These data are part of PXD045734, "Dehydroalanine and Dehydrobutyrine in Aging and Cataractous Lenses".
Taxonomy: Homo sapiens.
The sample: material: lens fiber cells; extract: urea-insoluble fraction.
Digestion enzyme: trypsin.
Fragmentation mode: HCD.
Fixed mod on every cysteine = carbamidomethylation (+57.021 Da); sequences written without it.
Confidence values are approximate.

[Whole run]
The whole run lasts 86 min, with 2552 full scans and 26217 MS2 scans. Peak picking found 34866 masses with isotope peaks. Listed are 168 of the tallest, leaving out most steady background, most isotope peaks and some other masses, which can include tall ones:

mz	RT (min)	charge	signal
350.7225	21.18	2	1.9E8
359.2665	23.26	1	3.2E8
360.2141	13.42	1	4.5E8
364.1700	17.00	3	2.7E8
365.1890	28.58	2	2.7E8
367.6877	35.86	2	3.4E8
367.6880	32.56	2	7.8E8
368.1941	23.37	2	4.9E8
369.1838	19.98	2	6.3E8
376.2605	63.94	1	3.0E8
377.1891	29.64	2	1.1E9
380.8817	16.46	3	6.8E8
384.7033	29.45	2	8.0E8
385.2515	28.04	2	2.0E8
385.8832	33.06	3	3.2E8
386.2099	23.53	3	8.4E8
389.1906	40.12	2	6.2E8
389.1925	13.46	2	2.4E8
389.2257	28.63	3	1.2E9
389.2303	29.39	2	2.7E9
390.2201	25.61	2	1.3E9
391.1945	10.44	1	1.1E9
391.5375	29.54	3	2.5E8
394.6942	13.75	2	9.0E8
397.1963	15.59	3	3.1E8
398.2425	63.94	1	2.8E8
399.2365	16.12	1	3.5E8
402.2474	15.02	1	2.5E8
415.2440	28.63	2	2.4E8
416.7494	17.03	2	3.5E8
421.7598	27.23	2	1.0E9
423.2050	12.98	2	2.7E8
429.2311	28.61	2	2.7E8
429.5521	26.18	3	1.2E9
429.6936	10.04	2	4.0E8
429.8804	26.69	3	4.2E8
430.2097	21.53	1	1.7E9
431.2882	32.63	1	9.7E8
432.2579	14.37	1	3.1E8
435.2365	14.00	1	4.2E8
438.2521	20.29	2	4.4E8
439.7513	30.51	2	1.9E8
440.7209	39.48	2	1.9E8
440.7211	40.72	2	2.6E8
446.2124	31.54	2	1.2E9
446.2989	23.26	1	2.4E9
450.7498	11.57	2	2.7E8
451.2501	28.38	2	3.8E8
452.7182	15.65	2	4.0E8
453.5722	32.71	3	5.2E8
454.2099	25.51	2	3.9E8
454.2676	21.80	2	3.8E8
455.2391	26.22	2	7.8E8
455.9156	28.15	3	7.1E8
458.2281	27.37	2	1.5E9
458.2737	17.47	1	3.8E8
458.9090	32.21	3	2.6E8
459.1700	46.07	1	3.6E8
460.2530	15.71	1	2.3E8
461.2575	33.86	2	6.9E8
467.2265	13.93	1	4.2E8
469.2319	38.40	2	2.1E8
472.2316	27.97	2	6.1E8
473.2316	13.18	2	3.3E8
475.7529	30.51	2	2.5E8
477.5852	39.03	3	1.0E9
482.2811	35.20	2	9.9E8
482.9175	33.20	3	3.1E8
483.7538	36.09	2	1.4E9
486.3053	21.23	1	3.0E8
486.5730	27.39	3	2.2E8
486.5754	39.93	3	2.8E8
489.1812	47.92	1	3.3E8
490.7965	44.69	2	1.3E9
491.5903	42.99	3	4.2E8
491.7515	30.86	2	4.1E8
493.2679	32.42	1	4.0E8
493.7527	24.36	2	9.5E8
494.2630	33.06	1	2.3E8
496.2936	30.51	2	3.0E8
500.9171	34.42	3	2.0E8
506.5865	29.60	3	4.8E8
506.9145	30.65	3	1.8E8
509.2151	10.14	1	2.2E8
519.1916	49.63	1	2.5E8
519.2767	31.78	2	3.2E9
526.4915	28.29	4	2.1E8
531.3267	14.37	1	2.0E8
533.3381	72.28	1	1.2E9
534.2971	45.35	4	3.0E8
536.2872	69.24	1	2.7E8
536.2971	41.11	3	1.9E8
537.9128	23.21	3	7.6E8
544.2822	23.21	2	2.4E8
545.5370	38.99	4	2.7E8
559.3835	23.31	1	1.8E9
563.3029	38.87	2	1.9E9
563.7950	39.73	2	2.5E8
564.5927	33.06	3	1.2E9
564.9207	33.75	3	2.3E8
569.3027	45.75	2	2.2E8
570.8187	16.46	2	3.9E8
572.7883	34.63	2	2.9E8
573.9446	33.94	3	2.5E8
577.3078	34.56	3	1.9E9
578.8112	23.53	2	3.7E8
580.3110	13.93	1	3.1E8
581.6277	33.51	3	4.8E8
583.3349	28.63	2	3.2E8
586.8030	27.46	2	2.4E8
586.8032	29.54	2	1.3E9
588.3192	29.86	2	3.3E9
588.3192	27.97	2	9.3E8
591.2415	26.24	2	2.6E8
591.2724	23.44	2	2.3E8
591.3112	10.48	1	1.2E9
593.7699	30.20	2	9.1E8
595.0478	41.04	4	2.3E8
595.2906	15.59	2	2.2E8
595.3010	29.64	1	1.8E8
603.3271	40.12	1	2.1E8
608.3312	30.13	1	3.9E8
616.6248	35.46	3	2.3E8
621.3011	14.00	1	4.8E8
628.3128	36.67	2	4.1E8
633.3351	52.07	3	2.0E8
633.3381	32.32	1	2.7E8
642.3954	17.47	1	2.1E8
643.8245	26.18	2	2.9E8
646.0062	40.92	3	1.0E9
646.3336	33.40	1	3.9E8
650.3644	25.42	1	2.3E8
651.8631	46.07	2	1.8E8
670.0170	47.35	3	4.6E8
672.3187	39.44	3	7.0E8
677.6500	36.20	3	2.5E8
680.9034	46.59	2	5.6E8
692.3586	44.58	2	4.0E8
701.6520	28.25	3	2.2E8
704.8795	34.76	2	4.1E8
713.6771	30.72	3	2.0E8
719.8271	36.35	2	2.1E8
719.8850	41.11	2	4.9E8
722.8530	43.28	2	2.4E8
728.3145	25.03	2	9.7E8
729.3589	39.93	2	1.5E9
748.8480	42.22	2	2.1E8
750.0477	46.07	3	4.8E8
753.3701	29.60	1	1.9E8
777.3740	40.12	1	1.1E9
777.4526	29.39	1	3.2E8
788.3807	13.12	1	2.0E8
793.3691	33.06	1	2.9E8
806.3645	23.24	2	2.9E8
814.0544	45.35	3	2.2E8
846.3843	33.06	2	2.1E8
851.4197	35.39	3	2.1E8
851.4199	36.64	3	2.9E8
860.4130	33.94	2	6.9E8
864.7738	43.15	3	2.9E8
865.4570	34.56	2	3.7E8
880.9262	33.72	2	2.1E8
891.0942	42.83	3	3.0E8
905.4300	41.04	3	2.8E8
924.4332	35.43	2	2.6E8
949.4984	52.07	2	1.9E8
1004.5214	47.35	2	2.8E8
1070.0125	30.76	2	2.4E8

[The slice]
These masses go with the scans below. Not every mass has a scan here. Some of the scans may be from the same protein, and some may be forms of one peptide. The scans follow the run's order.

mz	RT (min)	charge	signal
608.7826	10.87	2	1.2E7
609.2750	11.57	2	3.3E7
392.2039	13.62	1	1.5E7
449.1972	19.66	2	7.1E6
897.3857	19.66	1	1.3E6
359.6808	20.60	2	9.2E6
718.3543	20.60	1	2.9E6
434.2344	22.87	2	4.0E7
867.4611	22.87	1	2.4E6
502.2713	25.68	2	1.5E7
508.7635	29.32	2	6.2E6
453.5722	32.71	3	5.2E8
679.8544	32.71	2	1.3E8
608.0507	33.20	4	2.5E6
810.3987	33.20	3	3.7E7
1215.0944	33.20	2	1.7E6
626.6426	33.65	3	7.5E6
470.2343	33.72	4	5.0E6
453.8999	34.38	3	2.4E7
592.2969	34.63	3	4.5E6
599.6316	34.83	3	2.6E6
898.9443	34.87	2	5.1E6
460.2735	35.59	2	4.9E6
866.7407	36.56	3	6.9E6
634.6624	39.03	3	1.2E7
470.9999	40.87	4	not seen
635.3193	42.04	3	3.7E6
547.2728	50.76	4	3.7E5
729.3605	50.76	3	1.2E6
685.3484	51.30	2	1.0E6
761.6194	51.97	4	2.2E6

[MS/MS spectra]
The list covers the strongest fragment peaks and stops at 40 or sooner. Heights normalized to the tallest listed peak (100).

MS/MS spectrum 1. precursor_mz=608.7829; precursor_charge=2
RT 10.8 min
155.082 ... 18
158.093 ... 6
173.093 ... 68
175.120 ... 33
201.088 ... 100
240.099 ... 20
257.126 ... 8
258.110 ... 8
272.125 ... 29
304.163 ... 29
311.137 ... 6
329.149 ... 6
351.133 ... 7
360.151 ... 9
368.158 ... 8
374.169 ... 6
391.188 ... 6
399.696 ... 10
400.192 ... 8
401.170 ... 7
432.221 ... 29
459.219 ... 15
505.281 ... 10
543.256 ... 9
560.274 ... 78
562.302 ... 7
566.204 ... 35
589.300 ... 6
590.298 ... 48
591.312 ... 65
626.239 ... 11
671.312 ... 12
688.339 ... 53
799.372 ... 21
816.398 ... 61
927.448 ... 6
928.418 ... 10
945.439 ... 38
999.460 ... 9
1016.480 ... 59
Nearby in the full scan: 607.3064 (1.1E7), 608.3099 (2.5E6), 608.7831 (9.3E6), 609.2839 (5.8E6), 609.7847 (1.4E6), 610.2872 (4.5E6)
Explained peaks:
* 175.120 = y1
* 304.163 = y2
* 432.221 = y3
* 688.339 = y5
* 816.398 = y6
* 945.439 = y7
* 1016.480 = y8
* 201.088 = b2
* 272.125 = b3
* 401.170 = b4
* 158.093 = y1-17
* 543.256 = y4-17
* 671.312 = y5-17
* 799.372 = y6-17
* 399.696 = y6-18^2
* 400.192 = y6-17^2
* 928.418 = y7-17
* 999.460 = y8-17
* 173.093 = a2
* 240.099 = EQ-18 internal
* 257.126 = QQ internal
* 258.110 = EQ internal
* 311.137 = AEQ-18 internal
* 329.149 = AEQ internal
Shortlist:
1) AEAEQQQQER	confident, 99%
Source protein: Phakinin (BFSP2, Q13515)

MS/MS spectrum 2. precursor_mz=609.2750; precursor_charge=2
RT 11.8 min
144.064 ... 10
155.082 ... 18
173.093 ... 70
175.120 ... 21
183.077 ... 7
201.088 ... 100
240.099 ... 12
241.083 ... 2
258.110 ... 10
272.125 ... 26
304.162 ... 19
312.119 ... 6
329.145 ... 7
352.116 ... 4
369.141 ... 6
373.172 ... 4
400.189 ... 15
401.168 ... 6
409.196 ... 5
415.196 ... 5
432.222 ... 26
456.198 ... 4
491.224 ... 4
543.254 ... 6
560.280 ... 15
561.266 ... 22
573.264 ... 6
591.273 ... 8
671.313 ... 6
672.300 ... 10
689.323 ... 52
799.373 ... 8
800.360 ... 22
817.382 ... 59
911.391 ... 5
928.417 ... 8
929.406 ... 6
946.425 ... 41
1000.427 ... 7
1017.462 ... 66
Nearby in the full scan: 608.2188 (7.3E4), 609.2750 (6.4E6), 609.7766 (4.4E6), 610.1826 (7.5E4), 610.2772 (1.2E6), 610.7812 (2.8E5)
Against scan 1, the neutral mass is about 0.98 Da heavier. Recurring here: scan 1's b2, b3, b4, y1, y2 and y3. Shifted by that mass: that scan's y5 to 689.323, y6 to 817.382, y7 to 946.425, y8 to 1017.462.
Explained peaks:
* 175.120 = y1
* 304.162 = y2
* 432.222 = y3
* 561.266 = y4
* 689.323 = y5
* 817.382 = y6
* 409.196 = y6^2
* 946.425 = y7
* 1017.462 = y8
* 201.088 = b2
* 272.125 = b3
* 401.168 = b4
* 415.196 = y3-17
* 543.254 = y4-18
* 671.313 = y5-18
* 672.300 = y5-17
* 799.373 = y6-18
* 800.360 = y6-17
* 400.189 = y6-18^2
* 928.417 = y7-18
* 929.406 = y7-17
* 1000.427 = y8-17
* 183.077 = b2-18
* 173.093 = a2
* 373.172 = a4
* 240.099 = EQ-18 internal
* 258.110 = EQ internal
* 329.145 = AEQ internal
Shortlist:
1) AEAEQQQ[Deamidated]QER	possible, 55%
2) AEAEQQ[Deamidated]QQER	possible, 45%
The site of the modification is ambiguous.
Source protein: Phakinin (BFSP2, Q13515)

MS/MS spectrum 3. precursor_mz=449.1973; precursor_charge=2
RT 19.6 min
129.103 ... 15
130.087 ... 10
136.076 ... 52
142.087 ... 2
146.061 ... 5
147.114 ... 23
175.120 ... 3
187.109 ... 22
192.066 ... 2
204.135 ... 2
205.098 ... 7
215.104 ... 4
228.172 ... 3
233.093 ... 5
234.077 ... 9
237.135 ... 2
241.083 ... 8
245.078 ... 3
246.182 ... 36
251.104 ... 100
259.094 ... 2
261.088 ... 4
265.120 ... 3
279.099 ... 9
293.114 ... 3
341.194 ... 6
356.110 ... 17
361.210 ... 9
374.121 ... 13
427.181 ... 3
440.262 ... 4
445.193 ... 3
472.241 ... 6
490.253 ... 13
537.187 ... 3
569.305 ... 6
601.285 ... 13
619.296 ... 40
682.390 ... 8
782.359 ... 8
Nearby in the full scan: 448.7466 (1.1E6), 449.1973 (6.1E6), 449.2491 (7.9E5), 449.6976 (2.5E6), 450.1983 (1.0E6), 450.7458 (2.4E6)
Explained peaks:
* 147.114 = y1
* 246.182 = y2
* 361.210 = y3
* 490.253 = y4
* 619.296 = y5
* 782.359 = y6
* 279.099 = b2
* 537.187 = b4
* 129.103 = y1-18
* 130.087 = y1-17
* 228.172 = y2-18
* 472.241 = y4-18
* 601.285 = y5-18
* 261.088 = b2-18
* 251.104 = a2
* 187.109 = DV-28 internal
* 215.104 = DV internal
* 241.083 = EE-18 internal
* 245.078 = ED internal
* 259.094 = EE internal
* 265.120 = YE-28 internal
* 293.114 = YE internal
* 356.110 = EED-18 internal
* 374.121 = EED internal
* 136.076 = imm(Y)
Shortlist:
1) N[Deamidated]YEEDVK	confident, 99%
Source protein: Phakinin (BFSP2, Q13515)

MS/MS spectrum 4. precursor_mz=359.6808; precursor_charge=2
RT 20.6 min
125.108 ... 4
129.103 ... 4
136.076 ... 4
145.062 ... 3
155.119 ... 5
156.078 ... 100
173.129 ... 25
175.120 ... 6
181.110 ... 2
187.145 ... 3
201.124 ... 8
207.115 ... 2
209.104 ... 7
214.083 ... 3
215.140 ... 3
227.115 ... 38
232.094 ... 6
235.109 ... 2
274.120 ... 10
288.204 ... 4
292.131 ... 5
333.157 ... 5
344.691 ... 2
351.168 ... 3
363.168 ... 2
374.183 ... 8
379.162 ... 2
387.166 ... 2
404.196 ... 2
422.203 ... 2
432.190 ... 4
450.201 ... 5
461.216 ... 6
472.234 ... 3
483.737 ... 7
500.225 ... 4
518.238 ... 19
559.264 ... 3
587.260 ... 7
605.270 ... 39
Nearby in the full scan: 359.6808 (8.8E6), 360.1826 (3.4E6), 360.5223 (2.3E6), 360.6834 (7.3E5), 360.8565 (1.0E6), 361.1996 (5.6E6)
Explained peaks:
* 156.078 = y1
* 227.115 = y2
* 374.183 = y3
* 461.216 = y4
* 518.238 = y5
* 605.270 = y6
* 201.124 = b2
* 209.104 = y2-18
* 500.225 = y5-18
* 587.260 = y6-18
* 173.129 = a2
* 351.168 = parent-17^2
* 145.062 = SG internal
* 207.115 = SF-28 internal
* 214.083 = SGS-18 internal
* 232.094 = SGS internal
* 235.109 = SF internal
* 274.120 = GSF-18 internal
* 292.131 = GSF internal
* 363.168 = GSFA internal
* 379.162 = SGSF internal
Shortlist:
1) LSGSFAH	confident, 99%
Source protein: Lens fiber membrane intrinsic protein (LIM2, P55344)

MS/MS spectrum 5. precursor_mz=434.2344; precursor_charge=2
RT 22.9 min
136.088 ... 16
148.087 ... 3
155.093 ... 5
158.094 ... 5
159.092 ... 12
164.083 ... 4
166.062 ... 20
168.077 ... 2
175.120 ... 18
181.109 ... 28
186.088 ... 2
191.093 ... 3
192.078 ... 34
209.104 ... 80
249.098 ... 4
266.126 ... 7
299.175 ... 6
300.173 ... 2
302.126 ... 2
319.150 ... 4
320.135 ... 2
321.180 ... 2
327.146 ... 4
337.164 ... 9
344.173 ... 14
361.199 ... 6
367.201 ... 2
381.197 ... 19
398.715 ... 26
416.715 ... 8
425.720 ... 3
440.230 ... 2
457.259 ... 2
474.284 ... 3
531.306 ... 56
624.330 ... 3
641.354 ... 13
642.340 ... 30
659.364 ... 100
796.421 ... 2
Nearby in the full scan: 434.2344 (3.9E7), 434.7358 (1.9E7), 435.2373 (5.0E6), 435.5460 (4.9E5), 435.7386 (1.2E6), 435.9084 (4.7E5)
Explained peaks:
* 175.120 = y1
* 361.199 = y2
* 474.284 = y3
* 531.306 = y4
* 659.364 = y5
* 796.421 = y6
* 398.715 = y6^2
* 209.104 = b2
* 337.164 = b3
* 158.094 = y1-17
* 344.173 = y2-17
* 457.259 = y3-17
* 642.340 = y5-17
* 191.093 = b2-18
* 319.150 = b3-18
* 320.135 = b3-17
* 181.109 = a2
* 425.720 = parent-17^2
* 186.088 = QG internal
* 266.126 = HQ internal
* 300.173 = LW internal
* 159.092 = imm(W)
Shortlist:
1) AHQGLWR	confident, 99%
Source protein: Lens fiber membrane intrinsic protein (LIM2, P55344)

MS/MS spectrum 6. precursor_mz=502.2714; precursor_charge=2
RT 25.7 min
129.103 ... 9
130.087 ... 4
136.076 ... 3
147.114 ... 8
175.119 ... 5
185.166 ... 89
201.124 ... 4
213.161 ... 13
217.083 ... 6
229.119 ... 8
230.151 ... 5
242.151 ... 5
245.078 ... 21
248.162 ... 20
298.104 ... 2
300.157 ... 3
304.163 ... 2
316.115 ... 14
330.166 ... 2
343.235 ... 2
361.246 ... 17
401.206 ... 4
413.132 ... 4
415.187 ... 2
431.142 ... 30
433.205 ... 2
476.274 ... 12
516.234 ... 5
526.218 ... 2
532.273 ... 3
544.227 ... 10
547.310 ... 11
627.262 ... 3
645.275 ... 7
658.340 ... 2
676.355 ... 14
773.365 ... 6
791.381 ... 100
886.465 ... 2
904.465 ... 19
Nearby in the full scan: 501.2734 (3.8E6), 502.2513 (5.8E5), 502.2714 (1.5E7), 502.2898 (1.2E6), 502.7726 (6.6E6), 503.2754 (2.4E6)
Explained peaks:
* 147.114 = y1
* 248.162 = y2
* 361.246 = y3
* 476.274 = y4
* 547.310 = y5
* 676.355 = y6
* 791.381 = y7
* 904.465 = y8
* 213.161 = b2
* 129.103 = y1-18
* 130.087 = y1-17
* 230.151 = y2-18
* 343.235 = y3-18
* 658.340 = y6-18
* 330.166 = y6-17^2
* 773.365 = y7-18
* 185.166 = a2
* 201.124 = ID-28 internal
* 217.083 = DE-28 internal
* 229.119 = ID internal
* 245.078 = DE internal
* 298.104 = DEA-18 internal
* 300.157 = AN[Deamidated]L internal
* 316.115 = DEA internal
* 401.206 = AN[Deamidated]LT internal
* 431.142 = DEAN[Deamidated] internal
Shortlist:
1) VIDEAN[Deamidated]LTK	confident, 99%
Source protein: Phakinin (BFSP2, Q13515)

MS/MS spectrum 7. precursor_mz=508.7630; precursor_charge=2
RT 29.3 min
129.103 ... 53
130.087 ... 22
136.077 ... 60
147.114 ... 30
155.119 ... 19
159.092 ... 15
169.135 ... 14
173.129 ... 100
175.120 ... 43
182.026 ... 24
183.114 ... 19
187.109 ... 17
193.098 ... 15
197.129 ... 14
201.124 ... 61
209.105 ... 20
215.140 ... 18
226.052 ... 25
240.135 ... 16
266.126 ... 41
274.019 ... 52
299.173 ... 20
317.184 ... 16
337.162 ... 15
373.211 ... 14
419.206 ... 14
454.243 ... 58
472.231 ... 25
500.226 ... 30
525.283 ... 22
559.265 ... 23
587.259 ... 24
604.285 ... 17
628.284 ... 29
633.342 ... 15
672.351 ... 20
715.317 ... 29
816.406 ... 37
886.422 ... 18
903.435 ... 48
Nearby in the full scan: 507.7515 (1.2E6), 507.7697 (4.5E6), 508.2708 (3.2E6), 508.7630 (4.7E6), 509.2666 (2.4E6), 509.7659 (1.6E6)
Compared with scan 4, the neutral mass is about 298.16 Da heavier. Recurring here: scan 4's b2. Shifted by that mass: scan 4's y1 to 454.243 (y4 here), y2 to 525.283 (y5 here), y3 to 672.351 (y6 here), y5 to 816.406 (y8 here), y6 to 903.435 (y9 here).
Explained peaks:
* 317.184 = y3
* 454.243 = y4
* 525.283 = y5
* 672.351 = y6
* 816.406 = y8
* 903.435 = y9
* 201.124 = b2
* 299.173 = y3-18
* 183.114 = b2-18
* 240.135 = b3-18
* 173.129 = a2
* 337.162 = AHQ internal
Shortlist:
1) LSGSFAHQGL	confident, 99%
Source protein: Lens fiber membrane intrinsic protein (LIM2, P55344)

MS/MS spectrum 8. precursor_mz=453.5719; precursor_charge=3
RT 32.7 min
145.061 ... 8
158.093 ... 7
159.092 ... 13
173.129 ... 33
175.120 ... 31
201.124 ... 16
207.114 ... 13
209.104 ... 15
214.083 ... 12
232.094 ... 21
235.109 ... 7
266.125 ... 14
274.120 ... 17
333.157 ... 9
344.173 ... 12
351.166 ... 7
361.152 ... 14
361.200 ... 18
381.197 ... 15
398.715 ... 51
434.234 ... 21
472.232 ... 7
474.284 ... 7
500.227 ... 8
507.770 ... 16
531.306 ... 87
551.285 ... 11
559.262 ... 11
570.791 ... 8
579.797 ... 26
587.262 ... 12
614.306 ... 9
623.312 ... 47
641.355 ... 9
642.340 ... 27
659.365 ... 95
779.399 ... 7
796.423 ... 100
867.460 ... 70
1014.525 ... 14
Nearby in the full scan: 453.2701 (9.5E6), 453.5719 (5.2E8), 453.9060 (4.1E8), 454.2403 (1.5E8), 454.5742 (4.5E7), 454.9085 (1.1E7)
Relative to scan 7, this peptide measures about 342.18 Da heavier. The peaks in common include scan 7's b2. Moved by the same mass: that scan's y3 to 659.365 (y5 here), y4 to 796.423 (y6 here), y5 to 867.460 (y7 here), y6 to 1014.525 (y8 here).
Explained peaks:
* 175.120 = y1
* 361.200 = y2
* 474.284 = y3
* 531.306 = y4
* 659.365 = y5
* 796.423 = y6
* 398.715 = y6^2
* 867.460 = y7
* 434.234 = y7^2
* 1014.525 = y8
* 507.770 = y8^2
* 551.285 = y9^2
* 579.797 = y10^2
* 623.312 = y11^2
* 201.124 = b2
* 158.093 = y1-17
* 344.173 = y2-17
* 642.340 = y5-17
* 779.399 = y6-17
* 570.791 = y10-18^2
* 614.306 = y11-18^2
* 173.129 = a2
* 145.061 = SG internal
* 207.114 = SF-28 internal
* 209.104 = AH internal
* 214.083 = SGS-18 internal
* 232.094 = SGS internal
* 235.109 = SF internal
* 266.125 = HQ internal
* 159.092 = imm(W)
Shortlist:
1) LSGSFAHQGLWR	confident, 99%
Source protein: Lens fiber membrane intrinsic protein (LIM2, P55344)

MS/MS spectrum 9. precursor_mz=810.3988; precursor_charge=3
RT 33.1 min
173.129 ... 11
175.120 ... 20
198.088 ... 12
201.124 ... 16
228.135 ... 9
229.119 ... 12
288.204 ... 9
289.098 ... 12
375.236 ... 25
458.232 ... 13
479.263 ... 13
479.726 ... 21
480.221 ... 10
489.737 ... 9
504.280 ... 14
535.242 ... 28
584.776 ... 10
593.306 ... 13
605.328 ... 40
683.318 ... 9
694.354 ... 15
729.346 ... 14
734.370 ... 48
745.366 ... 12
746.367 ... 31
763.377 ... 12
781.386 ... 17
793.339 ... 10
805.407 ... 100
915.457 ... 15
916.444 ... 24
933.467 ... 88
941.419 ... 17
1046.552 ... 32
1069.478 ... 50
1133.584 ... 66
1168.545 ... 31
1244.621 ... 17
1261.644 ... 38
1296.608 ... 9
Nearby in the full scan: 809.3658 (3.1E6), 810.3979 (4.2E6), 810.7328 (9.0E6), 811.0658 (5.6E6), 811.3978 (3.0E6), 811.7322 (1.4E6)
Explained peaks:
* 175.120 = y1
* 288.204 = y2
* 375.236 = y3
* 504.280 = y4
* 605.328 = y5
* 734.370 = y6
* 805.407 = y7
* 933.467 = y8
* 1046.552 = y9
* 1133.584 = y10
* 1261.644 = y11
* 229.119 = b2
* 479.263 = b4
* 593.306 = b5
* 694.354 = b6
* 781.386 = b7
* 941.419 = b8
* 1069.478 = b9
* 535.242 = b9^2
* 1168.545 = b10
* 584.776 = b10^2
* 1296.608 = b11
* 915.457 = y8-18
* 916.444 = y8-17
* 458.232 = y8-18^2
* 1244.621 = y11-17
* 763.377 = b7-18
* 683.318 = b12-18^2
* 201.124 = a2
* 228.135 = QV internal
* 289.098 = CQ internal
Shortlist:
1) VELHNTSCQVQSLQAETESLR	confident, 99%
Source protein: Phakinin (BFSP2, Q13515)

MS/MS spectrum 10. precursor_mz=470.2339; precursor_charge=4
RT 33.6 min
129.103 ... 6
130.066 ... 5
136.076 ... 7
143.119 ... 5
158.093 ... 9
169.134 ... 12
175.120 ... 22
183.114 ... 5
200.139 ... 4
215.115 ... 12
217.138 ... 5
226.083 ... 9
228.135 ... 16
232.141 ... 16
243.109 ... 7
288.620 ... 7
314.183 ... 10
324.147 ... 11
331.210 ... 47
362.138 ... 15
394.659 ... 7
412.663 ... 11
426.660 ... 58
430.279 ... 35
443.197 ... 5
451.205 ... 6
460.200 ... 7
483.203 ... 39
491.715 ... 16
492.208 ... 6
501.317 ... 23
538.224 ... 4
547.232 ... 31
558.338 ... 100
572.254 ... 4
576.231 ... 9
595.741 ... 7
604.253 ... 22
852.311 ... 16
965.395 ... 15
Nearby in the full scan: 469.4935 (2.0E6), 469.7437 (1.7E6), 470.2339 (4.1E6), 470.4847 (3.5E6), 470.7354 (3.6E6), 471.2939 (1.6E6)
Explained peaks:
* 175.120 = y1
* 232.141 = y2
* 331.210 = y3
* 430.279 = y4
* 501.317 = y5
* 558.338 = y6
* 324.147 = b2
* 576.231 = b4
* 288.620 = b4^2
* 362.138 = b5^2
* 852.311 = b6
* 426.660 = b6^2
* 965.395 = b7
* 483.203 = b7^2
* 547.232 = b8^2
* 604.253 = b9^2
* 158.093 = y1-17
* 215.115 = y2-17
* 314.183 = y3-17
* 443.197 = b3-18
* 538.224 = b8-18^2
* 595.741 = b9-17^2
* 200.139 = NL-28 internal
* 228.135 = NL internal
* 243.109 = QN internal
Shortlist:
1) HWHDM[Oxidation]ELQNLGAVVGR	confident, 99%
Source protein: Phakinin (BFSP2, Q13515)

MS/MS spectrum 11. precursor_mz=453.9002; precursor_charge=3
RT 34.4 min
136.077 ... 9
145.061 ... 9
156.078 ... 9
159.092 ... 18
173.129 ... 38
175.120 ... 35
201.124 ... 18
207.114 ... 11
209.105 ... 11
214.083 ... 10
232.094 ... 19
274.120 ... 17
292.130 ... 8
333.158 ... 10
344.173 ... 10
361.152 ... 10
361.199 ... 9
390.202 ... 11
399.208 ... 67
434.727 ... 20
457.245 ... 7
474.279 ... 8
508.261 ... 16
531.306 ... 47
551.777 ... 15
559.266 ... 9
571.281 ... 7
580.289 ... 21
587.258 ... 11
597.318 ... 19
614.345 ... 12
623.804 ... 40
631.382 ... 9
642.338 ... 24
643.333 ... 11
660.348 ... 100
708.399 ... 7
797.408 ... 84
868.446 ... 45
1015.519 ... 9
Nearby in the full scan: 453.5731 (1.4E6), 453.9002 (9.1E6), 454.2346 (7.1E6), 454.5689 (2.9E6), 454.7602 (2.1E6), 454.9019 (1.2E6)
Relative to scan 8, the neutral mass is about 0.98 Da heavier. The peaks in common include scan 8's b2, y1, y2, y3 and y4. Shifted by that mass, divided by the ion's charge: that scan's y5 to 660.348, y6 to 797.408, y6^2 to 399.208, y7 to 868.446, y7^2 to 434.727.
Explained peaks:
* 175.120 = y1
* 361.199 = y2
* 474.279 = y3
* 531.306 = y4
* 660.348 = y5
* 797.408 = y6
* 399.208 = y6^2
* 868.446 = y7
* 434.727 = y7^2
* 1015.519 = y8
* 508.261 = y8^2
* 551.777 = y9^2
* 580.289 = y10^2
* 623.804 = y11^2
* 201.124 = b2
* 344.173 = y2-17
* 571.281 = y10-18^2
* 173.129 = a2
* 145.061 = SG internal
* 209.105 = AH internal
* 214.083 = SGS-18 internal
* 232.094 = SGS internal
* 274.120 = GSF-18 internal
* 292.130 = GSF internal
* 159.092 = imm(W)
Shortlist:
1) LSGSFAHQ[Deamidated]GLWR	confident, 99%
Source protein: Lens fiber membrane intrinsic protein (LIM2, P55344)

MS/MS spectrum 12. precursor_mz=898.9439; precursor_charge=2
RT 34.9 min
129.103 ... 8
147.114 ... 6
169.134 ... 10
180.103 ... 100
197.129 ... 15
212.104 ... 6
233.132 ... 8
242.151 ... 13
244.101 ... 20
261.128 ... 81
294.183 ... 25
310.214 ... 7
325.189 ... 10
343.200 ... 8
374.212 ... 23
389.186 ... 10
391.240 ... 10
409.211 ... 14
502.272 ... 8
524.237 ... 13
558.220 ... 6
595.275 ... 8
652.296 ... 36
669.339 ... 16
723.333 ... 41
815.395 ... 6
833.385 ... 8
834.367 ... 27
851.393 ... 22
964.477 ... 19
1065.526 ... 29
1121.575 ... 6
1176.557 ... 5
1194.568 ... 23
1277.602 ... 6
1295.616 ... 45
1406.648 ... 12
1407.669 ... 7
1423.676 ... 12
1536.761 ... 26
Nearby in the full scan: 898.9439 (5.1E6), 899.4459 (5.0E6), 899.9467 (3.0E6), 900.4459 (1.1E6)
Explained peaks:
* 147.114 = y1
* 294.183 = y2
* 409.211 = y3
* 524.237 = y4
* 595.275 = y5
* 652.296 = y6
* 723.333 = y7
* 851.393 = y8
* 964.477 = y9
* 1065.526 = y10
* 1194.568 = y11
* 1295.616 = y12
* 1423.676 = y13
* 1536.761 = y14
* 261.128 = b2
* 374.212 = b3
* 502.272 = b4
* 129.103 = y1-18
* 833.385 = y8-18
* 834.367 = y8-17
* 1176.557 = y11-18
* 1277.602 = y12-18
* 1406.648 = y13-17
* 197.129 = b2-64
* 310.214 = b3-64
* 815.395 = b7-18
* 233.132 = a2
* 242.151 = LQ internal
* 325.189 = LQT-18 internal
* 343.200 = LQT internal
* 389.186 = M[Oxidation]LQ internal
Shortlist:
1) LM[Oxidation]LQTETIQAGADDFK	confident, 99%
Source protein: Phakinin (BFSP2, Q13515)

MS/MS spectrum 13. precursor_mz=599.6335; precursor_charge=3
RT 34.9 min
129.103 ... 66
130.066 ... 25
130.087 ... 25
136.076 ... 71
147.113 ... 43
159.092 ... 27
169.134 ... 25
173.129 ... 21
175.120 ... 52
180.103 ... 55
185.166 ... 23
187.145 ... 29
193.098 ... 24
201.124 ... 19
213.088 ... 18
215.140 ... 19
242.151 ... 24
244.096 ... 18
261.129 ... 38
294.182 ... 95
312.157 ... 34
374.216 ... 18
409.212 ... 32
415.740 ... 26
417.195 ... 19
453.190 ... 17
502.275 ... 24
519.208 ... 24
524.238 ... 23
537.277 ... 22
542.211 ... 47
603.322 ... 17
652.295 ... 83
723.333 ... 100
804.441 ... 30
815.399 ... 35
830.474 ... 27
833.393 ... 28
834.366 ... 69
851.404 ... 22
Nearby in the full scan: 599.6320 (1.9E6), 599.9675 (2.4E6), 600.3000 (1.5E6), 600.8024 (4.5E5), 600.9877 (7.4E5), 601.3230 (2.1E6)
The same neutral mass as scan 12, in a different charge state and at about the same time. Recurring here: scan 12's b4, y1, y2, y3, y4, y6, y7 and y8.
Explained peaks:
* 147.113 = y1
* 294.182 = y2
* 409.212 = y3
* 524.238 = y4
* 652.295 = y6
* 723.333 = y7
* 851.404 = y8
* 261.129 = b2
* 374.216 = b3
* 502.275 = b4
* 603.322 = b5
* 129.103 = y1-18
* 130.087 = y1-17
* 833.393 = y8-18
* 834.366 = y8-17
* 417.195 = y8-18^2
* 815.399 = b7-18
* 187.145 = TI-28 internal
* 215.140 = TI internal
* 242.151 = LQ internal
* 244.096 = GAD internal
Shortlist:
1) LM[Oxidation]LQTETIQAGADDFK	confident, 99%
Source protein: Phakinin (BFSP2, Q13515)

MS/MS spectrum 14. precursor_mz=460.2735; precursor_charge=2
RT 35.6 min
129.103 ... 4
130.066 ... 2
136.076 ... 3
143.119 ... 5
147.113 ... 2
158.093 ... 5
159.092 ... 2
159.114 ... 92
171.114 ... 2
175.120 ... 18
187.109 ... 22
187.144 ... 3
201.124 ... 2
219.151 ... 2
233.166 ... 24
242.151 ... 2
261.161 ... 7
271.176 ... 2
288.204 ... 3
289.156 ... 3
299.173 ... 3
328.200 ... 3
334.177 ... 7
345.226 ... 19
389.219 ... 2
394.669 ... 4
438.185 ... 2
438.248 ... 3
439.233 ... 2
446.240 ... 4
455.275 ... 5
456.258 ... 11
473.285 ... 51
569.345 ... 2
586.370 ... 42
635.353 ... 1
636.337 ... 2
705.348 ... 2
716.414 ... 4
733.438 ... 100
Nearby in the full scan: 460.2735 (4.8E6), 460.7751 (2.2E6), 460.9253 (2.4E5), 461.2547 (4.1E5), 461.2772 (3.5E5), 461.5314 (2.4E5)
Explained peaks:
* 175.120 = y1
* 288.204 = y2
* 345.226 = y3
* 473.285 = y4
* 586.370 = y5
* 733.438 = y6
* 187.109 = b2
* 334.177 = b3
* 158.093 = y1-17
* 271.176 = y2-17
* 328.200 = y3-17
* 455.275 = y4-18
* 456.258 = y4-17
* 569.345 = y5-17
* 716.414 = y6-17
* 159.114 = a2
* 143.119 = GL-28 internal
* 171.114 = GL internal
* 233.166 = FL-28 internal
* 242.151 = LQ internal
* 261.161 = FL internal
* 299.173 = LQG internal
* 389.219 = FLQ internal
* 446.240 = FLQG internal
Shortlist:
1) SVFLQGLR	confident, 99%
Source protein: Phakinin (BFSP2, Q13515)

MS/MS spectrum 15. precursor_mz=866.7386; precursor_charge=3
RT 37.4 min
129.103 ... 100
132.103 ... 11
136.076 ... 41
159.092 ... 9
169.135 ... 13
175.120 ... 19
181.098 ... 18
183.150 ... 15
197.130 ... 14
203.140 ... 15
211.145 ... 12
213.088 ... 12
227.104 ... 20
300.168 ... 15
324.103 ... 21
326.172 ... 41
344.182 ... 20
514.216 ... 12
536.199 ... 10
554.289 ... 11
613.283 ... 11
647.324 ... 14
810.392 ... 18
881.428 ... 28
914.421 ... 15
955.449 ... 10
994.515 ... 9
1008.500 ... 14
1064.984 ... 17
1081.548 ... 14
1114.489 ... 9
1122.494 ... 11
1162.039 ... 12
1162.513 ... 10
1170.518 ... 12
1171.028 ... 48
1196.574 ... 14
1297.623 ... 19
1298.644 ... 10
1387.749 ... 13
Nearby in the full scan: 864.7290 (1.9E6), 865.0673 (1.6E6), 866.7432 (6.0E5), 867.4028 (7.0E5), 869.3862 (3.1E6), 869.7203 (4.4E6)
Explained peaks:
* 175.120 = y1
* 647.324 = y5
* 810.392 = y6
* 881.428 = y7
* 994.515 = y8
* 1081.548 = y9
* 1196.574 = y10
* 1297.623 = y11
* 324.103 = b2
* 300.168 = GNK internal
* 136.076 = imm(Y)
* 159.092 = imm(W)
Shortlist:
1) YCLGNKCYLQTDSIAYWNATR as its M+1 isotope	probable, 90%
Source protein: Lens fiber membrane intrinsic protein (LIM2, P55344)

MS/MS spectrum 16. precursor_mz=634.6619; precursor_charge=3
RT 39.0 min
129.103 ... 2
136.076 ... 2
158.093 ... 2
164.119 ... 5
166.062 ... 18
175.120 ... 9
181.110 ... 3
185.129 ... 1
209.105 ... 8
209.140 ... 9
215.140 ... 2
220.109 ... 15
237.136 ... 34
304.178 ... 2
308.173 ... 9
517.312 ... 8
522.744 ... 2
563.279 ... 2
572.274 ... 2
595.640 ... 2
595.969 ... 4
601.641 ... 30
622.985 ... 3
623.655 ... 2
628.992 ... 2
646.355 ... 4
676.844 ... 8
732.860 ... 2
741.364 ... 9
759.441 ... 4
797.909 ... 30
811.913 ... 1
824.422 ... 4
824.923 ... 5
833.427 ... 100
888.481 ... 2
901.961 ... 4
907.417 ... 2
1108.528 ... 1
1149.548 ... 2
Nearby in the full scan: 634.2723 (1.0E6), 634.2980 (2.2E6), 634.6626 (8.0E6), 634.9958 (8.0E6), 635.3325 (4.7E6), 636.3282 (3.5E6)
Explained peaks:
* 175.120 = y1
* 517.312 = y4
* 646.355 = y5
* 759.441 = y6
* 563.279 = y9^2
* 676.844 = y11^2
* 741.364 = y12^2
* 797.909 = y13^2
* 833.427 = y14^2
* 901.961 = y15^2
* 601.641 = y15^3
* 237.136 = b2
* 308.173 = b3
* 572.274 = b10^2
* 158.093 = y1-17
* 1108.528 = y9-17
* 732.860 = y12-17^2
* 824.422 = y14-18^2
* 209.140 = a2
* 628.992 = parent-17^3
* 181.110 = HA-28 internal
* 185.129 = AL internal
* 209.105 = HA internal
* 824.923 = y14-18^2 iso1
Shortlist:
1) VHALEQVSQELETQLR + a sodium ion in place of a proton (+21.982 Da) (site open)	probable, 90%
Source protein: Phakinin (BFSP2, Q13515)

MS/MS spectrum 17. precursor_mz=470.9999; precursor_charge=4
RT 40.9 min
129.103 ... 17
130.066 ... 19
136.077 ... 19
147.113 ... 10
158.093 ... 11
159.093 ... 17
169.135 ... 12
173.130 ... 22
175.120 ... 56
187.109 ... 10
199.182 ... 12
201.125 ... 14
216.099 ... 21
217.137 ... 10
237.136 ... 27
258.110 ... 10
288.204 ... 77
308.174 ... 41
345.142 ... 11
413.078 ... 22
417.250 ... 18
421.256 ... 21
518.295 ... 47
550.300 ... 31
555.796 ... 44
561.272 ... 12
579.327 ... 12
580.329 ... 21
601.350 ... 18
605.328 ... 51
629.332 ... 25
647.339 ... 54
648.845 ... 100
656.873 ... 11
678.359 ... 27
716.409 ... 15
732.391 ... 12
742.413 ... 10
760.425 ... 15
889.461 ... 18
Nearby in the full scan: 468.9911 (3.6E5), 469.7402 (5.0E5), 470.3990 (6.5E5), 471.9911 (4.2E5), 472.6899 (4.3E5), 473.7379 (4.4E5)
Relative to scan 16, this peptide measures about 20.99 Da lighter. Shared peaks include scan 16's b2, b3 and y1.
Explained peaks:
* 175.120 = y1
* 288.204 = y2
* 417.250 = y3
* 518.295 = y4
* 647.339 = y5
* 760.425 = y6
* 889.461 = y7
* 237.136 = b2
* 308.174 = b3
* 421.256 = b4
* 550.300 = b5
* 678.359 = b6
* 158.093 = y1-17
* 629.332 = y5-18
* 742.413 = y6-18
* 187.109 = VS internal
* 216.099 = SQ internal
* 258.110 = EQ internal
* 345.142 = SQE internal
Shortlist:
1) VHALEQVSQELETQ[Deamidated]LR	confident, 99%
Source protein: Phakinin (BFSP2, Q13515)

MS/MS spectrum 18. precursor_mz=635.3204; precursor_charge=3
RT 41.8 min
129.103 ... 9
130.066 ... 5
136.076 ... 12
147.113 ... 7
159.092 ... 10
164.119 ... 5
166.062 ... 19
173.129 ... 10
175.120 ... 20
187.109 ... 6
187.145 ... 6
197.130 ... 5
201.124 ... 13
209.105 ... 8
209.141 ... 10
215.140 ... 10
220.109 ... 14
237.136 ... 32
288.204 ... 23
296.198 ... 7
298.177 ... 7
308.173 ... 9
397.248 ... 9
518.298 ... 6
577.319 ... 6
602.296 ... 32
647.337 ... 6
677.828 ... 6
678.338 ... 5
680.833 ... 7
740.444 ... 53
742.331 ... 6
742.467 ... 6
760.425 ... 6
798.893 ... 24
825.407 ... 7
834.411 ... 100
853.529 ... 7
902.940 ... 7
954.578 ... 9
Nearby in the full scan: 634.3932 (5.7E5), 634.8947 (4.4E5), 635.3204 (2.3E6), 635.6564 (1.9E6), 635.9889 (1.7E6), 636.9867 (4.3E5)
Explained peaks:
* 175.120 = y1
* 288.204 = y2
* 677.828 = y11^2
* 798.893 = y13^2
* 834.411 = y14^2
* 902.940 = y15^2
* 602.296 = y15^3
* 237.136 = b2
* 308.173 = b3
* 825.407 = y14-18^2
* 209.141 = a2
* 187.109 = VS internal
* 209.105 = HA internal
Shortlist:
1) VHALEQVSQELETQLR, carrying an aluminium ion in place of three protons (+23.958 Da) at an undetermined site	unlikely, 30%
2) none of these	likely, 70%
Source protein: Phakinin (BFSP2, Q13515), if the peptide is right

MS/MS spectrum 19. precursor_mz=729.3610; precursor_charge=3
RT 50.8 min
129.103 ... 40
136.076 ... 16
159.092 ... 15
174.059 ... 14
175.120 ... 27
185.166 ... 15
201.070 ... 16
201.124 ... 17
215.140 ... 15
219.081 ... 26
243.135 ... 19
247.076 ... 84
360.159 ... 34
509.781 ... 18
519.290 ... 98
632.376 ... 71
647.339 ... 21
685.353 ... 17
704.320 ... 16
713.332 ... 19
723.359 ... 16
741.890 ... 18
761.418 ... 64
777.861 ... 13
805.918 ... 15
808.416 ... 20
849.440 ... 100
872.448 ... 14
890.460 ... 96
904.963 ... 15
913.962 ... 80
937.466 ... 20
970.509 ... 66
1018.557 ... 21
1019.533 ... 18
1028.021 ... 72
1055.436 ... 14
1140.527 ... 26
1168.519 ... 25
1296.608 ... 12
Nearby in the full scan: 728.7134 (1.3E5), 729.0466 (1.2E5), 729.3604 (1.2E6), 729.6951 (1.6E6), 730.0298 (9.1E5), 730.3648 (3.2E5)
Explained peaks:
* 175.120 = y1
* 519.290 = y5
* 632.376 = y6
* 761.418 = y7
* 890.460 = y8
* 1018.557 = y9
* 509.781 = y9^2
* 685.353 = y12^2
* 741.890 = y13^2
* 805.918 = y14^2
* 849.440 = y15^2
* 913.962 = y16^2
* 970.509 = y17^2
* 647.339 = y17^3
* 1028.021 = y18^2
* 247.076 = b2
* 360.159 = b3
* 1055.436 = b9
* 1168.519 = b10
* 1296.608 = b11
* 713.332 = b12^2
* 777.861 = b13^2
* 872.448 = y8-18
* 904.963 = y16-18^2
* 219.081 = a2
* 1140.527 = a10
* 723.359 = parent-18^3
* 201.124 = SL internal
* 215.140 = LE-28 internal
* 243.135 = LE internal
Shortlist:
1) MDLESQIESLKEELGSLSR, carrying a sodium ion in place of a proton (+21.982 Da) at an undetermined site	probable, 90%
Source protein: Phakinin (BFSP2, Q13515)

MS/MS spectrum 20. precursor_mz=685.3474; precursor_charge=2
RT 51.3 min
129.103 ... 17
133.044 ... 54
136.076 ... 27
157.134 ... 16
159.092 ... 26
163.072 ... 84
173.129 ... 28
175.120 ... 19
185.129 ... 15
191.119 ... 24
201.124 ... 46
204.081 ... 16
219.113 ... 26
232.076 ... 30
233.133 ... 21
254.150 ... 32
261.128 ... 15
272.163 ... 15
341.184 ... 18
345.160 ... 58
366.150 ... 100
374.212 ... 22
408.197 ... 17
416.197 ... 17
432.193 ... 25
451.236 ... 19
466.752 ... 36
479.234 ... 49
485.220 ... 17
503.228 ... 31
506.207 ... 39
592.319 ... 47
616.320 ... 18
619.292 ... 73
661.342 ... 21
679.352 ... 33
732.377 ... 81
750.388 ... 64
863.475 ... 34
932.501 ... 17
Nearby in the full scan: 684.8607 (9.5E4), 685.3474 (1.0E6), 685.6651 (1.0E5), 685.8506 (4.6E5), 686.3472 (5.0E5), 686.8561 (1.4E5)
Explained peaks:
* 163.072 = y2
* 219.113 = b2
* 366.150 = b3
* 479.234 = b4
* 592.319 = b5
* 679.352 = b6
* 750.388 = b7
* 863.475 = b8
* 661.342 = b6-18
* 732.377 = b7-18
* 191.119 = a2
* 451.236 = a4
* 157.134 = AL-28 internal
* 173.129 = LS-28 internal
* 185.129 = AL internal
* 201.124 = LS internal
* 204.081 = CA-28 internal
* 232.076 = CA internal
* 233.133 = M[Oxidation]I-28 internal
* 254.150 = LSA-18 internal
* 261.128 = M[Oxidation]I internal
* 272.163 = LSA internal
* 345.160 = ALC internal
* 374.212 = M[Oxidation]IL internal
* 408.197 = FM[Oxidation]I internal
* 416.197 = ALCA internal
* 432.193 = SALC internal
* 133.044 = imm(C(cam))
Shortlist:
1) AFM[Oxidation]ILSALCAISG	confident, 99%
Source protein: Lens fiber membrane intrinsic protein (LIM2, P55344)

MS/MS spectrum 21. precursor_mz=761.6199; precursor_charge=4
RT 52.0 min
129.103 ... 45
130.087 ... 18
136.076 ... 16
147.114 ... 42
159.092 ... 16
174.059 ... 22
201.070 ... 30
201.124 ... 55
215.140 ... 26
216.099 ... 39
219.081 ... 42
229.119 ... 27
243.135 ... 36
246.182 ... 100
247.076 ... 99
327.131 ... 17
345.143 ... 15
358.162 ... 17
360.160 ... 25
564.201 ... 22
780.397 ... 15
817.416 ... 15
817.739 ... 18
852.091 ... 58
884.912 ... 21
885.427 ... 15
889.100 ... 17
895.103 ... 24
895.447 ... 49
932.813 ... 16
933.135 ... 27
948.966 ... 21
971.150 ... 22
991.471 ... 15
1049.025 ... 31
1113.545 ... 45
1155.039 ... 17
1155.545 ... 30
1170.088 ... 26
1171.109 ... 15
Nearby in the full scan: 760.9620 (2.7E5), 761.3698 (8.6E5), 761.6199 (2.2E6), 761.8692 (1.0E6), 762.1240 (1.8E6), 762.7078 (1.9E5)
Explained peaks:
* 147.114 = y1
* 246.182 = y2
* 884.912 = y15^2
* 948.966 = y16^2
* 1049.025 = y18^2
* 1113.545 = y19^2
* 1170.088 = y20^2
* 780.397 = y20^3
* 852.091 = y22^3
* 895.103 = y23^3
* 971.150 = y25^3
* 247.076 = b2
* 360.160 = b3
* 129.103 = y1-18
* 130.087 = y1-17
* 219.081 = a2
* 201.124 = SL internal
* 215.140 = LE-28 internal
* 216.099 = SQ internal
* 229.119 = DL internal
* 243.135 = LE internal
* 327.131 = ESQ-18 internal
* 345.143 = ESQ internal
* 358.162 = DLE internal
* 136.076 = imm(Y)
Shortlist:
1) MDLESQIESLKEELGSLSRN[Deamidated]YEEDVK as its M+1 isotope	probable, 90%
Source protein: Phakinin (BFSP2, Q13515)

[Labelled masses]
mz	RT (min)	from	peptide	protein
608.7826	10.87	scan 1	AEAEQQQQER	BFSP2
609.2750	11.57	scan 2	AEAEQQQ[Deamidated]QER (site uncertain)	BFSP2
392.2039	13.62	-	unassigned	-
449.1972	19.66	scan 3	N[Deamidated]YEEDVK	BFSP2
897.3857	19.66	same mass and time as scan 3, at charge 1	N[Deamidated]YEEDVK	BFSP2
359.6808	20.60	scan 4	LSGSFAH	LIM2
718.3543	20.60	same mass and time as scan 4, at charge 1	LSGSFAH	LIM2
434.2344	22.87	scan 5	AHQGLWR	LIM2
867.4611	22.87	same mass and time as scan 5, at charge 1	AHQGLWR	LIM2
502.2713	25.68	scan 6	VIDEAN[Deamidated]LTK	BFSP2
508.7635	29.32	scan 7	LSGSFAHQGL	LIM2
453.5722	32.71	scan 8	LSGSFAHQGLWR	LIM2
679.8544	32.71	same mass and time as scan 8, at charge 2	LSGSFAHQGLWR	LIM2
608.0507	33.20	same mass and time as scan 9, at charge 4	VELHNTSCQVQSLQAETESLR	BFSP2
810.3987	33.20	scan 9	VELHNTSCQVQSLQAETESLR	BFSP2
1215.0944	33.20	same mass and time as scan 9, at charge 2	VELHNTSCQVQSLQAETESLR	BFSP2
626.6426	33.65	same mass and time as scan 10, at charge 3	HWHDM[Oxidation]ELQNLGAVVGR	BFSP2
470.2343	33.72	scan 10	HWHDM[Oxidation]ELQNLGAVVGR	BFSP2
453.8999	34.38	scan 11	LSGSFAHQ[Deamidated]GLWR	LIM2
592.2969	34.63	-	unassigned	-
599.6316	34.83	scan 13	LM[Oxidation]LQTETIQAGADDFK	BFSP2
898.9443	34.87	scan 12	LM[Oxidation]LQTETIQAGADDFK	BFSP2
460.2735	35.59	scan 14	SVFLQGLR	BFSP2
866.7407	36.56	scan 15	YCLGNKCYLQTDSIAYWNATR as its M+1 isotope	LIM2
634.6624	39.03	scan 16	VHALEQVSQELETQLR + a sodium ion in place of a proton (+21.982 Da) (site open)	BFSP2
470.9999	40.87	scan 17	VHALEQVSQELETQ[Deamidated]LR	BFSP2
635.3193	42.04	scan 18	VHALEQVSQELETQLR plus an aluminium ion in place of three protons (+23.958 Da), site not determined (only a guess)	BFSP2, if the peptide is right
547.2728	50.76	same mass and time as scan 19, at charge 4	MDLESQIESLKEELGSLSR + a sodium ion in place of a proton (+21.982 Da) (site open)	BFSP2
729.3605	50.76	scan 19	MDLESQIESLKEELGSLSR and a sodium ion in place of a proton (+21.982 Da), position not fixed by the fragments	BFSP2
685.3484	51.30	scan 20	AFM[Oxidation]ILSALCAISG	LIM2
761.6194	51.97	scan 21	MDLESQIESLKEELGSLSRN[Deamidated]YEEDVK as its M+1 isotope	BFSP2

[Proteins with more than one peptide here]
- Scans 1, 2, 3, 6, 9, 10, 12, 13, 14, 16, 17, 19 and 21: 10 peptides of Phakinin (BFSP2, Q13515). These scans cover residues 82-89, 122-137, 174-189, 212-246, 319-339, 354-369 and 379-388 of its 415 residues. Scan 18 may belong here too.
- Scans 4, 5, 7, 8, 11, 15 and 20: 6 peptides of Lens fiber membrane intrinsic protein (LIM2, P55344). These scans cover residues 33-78 of its 173 residues.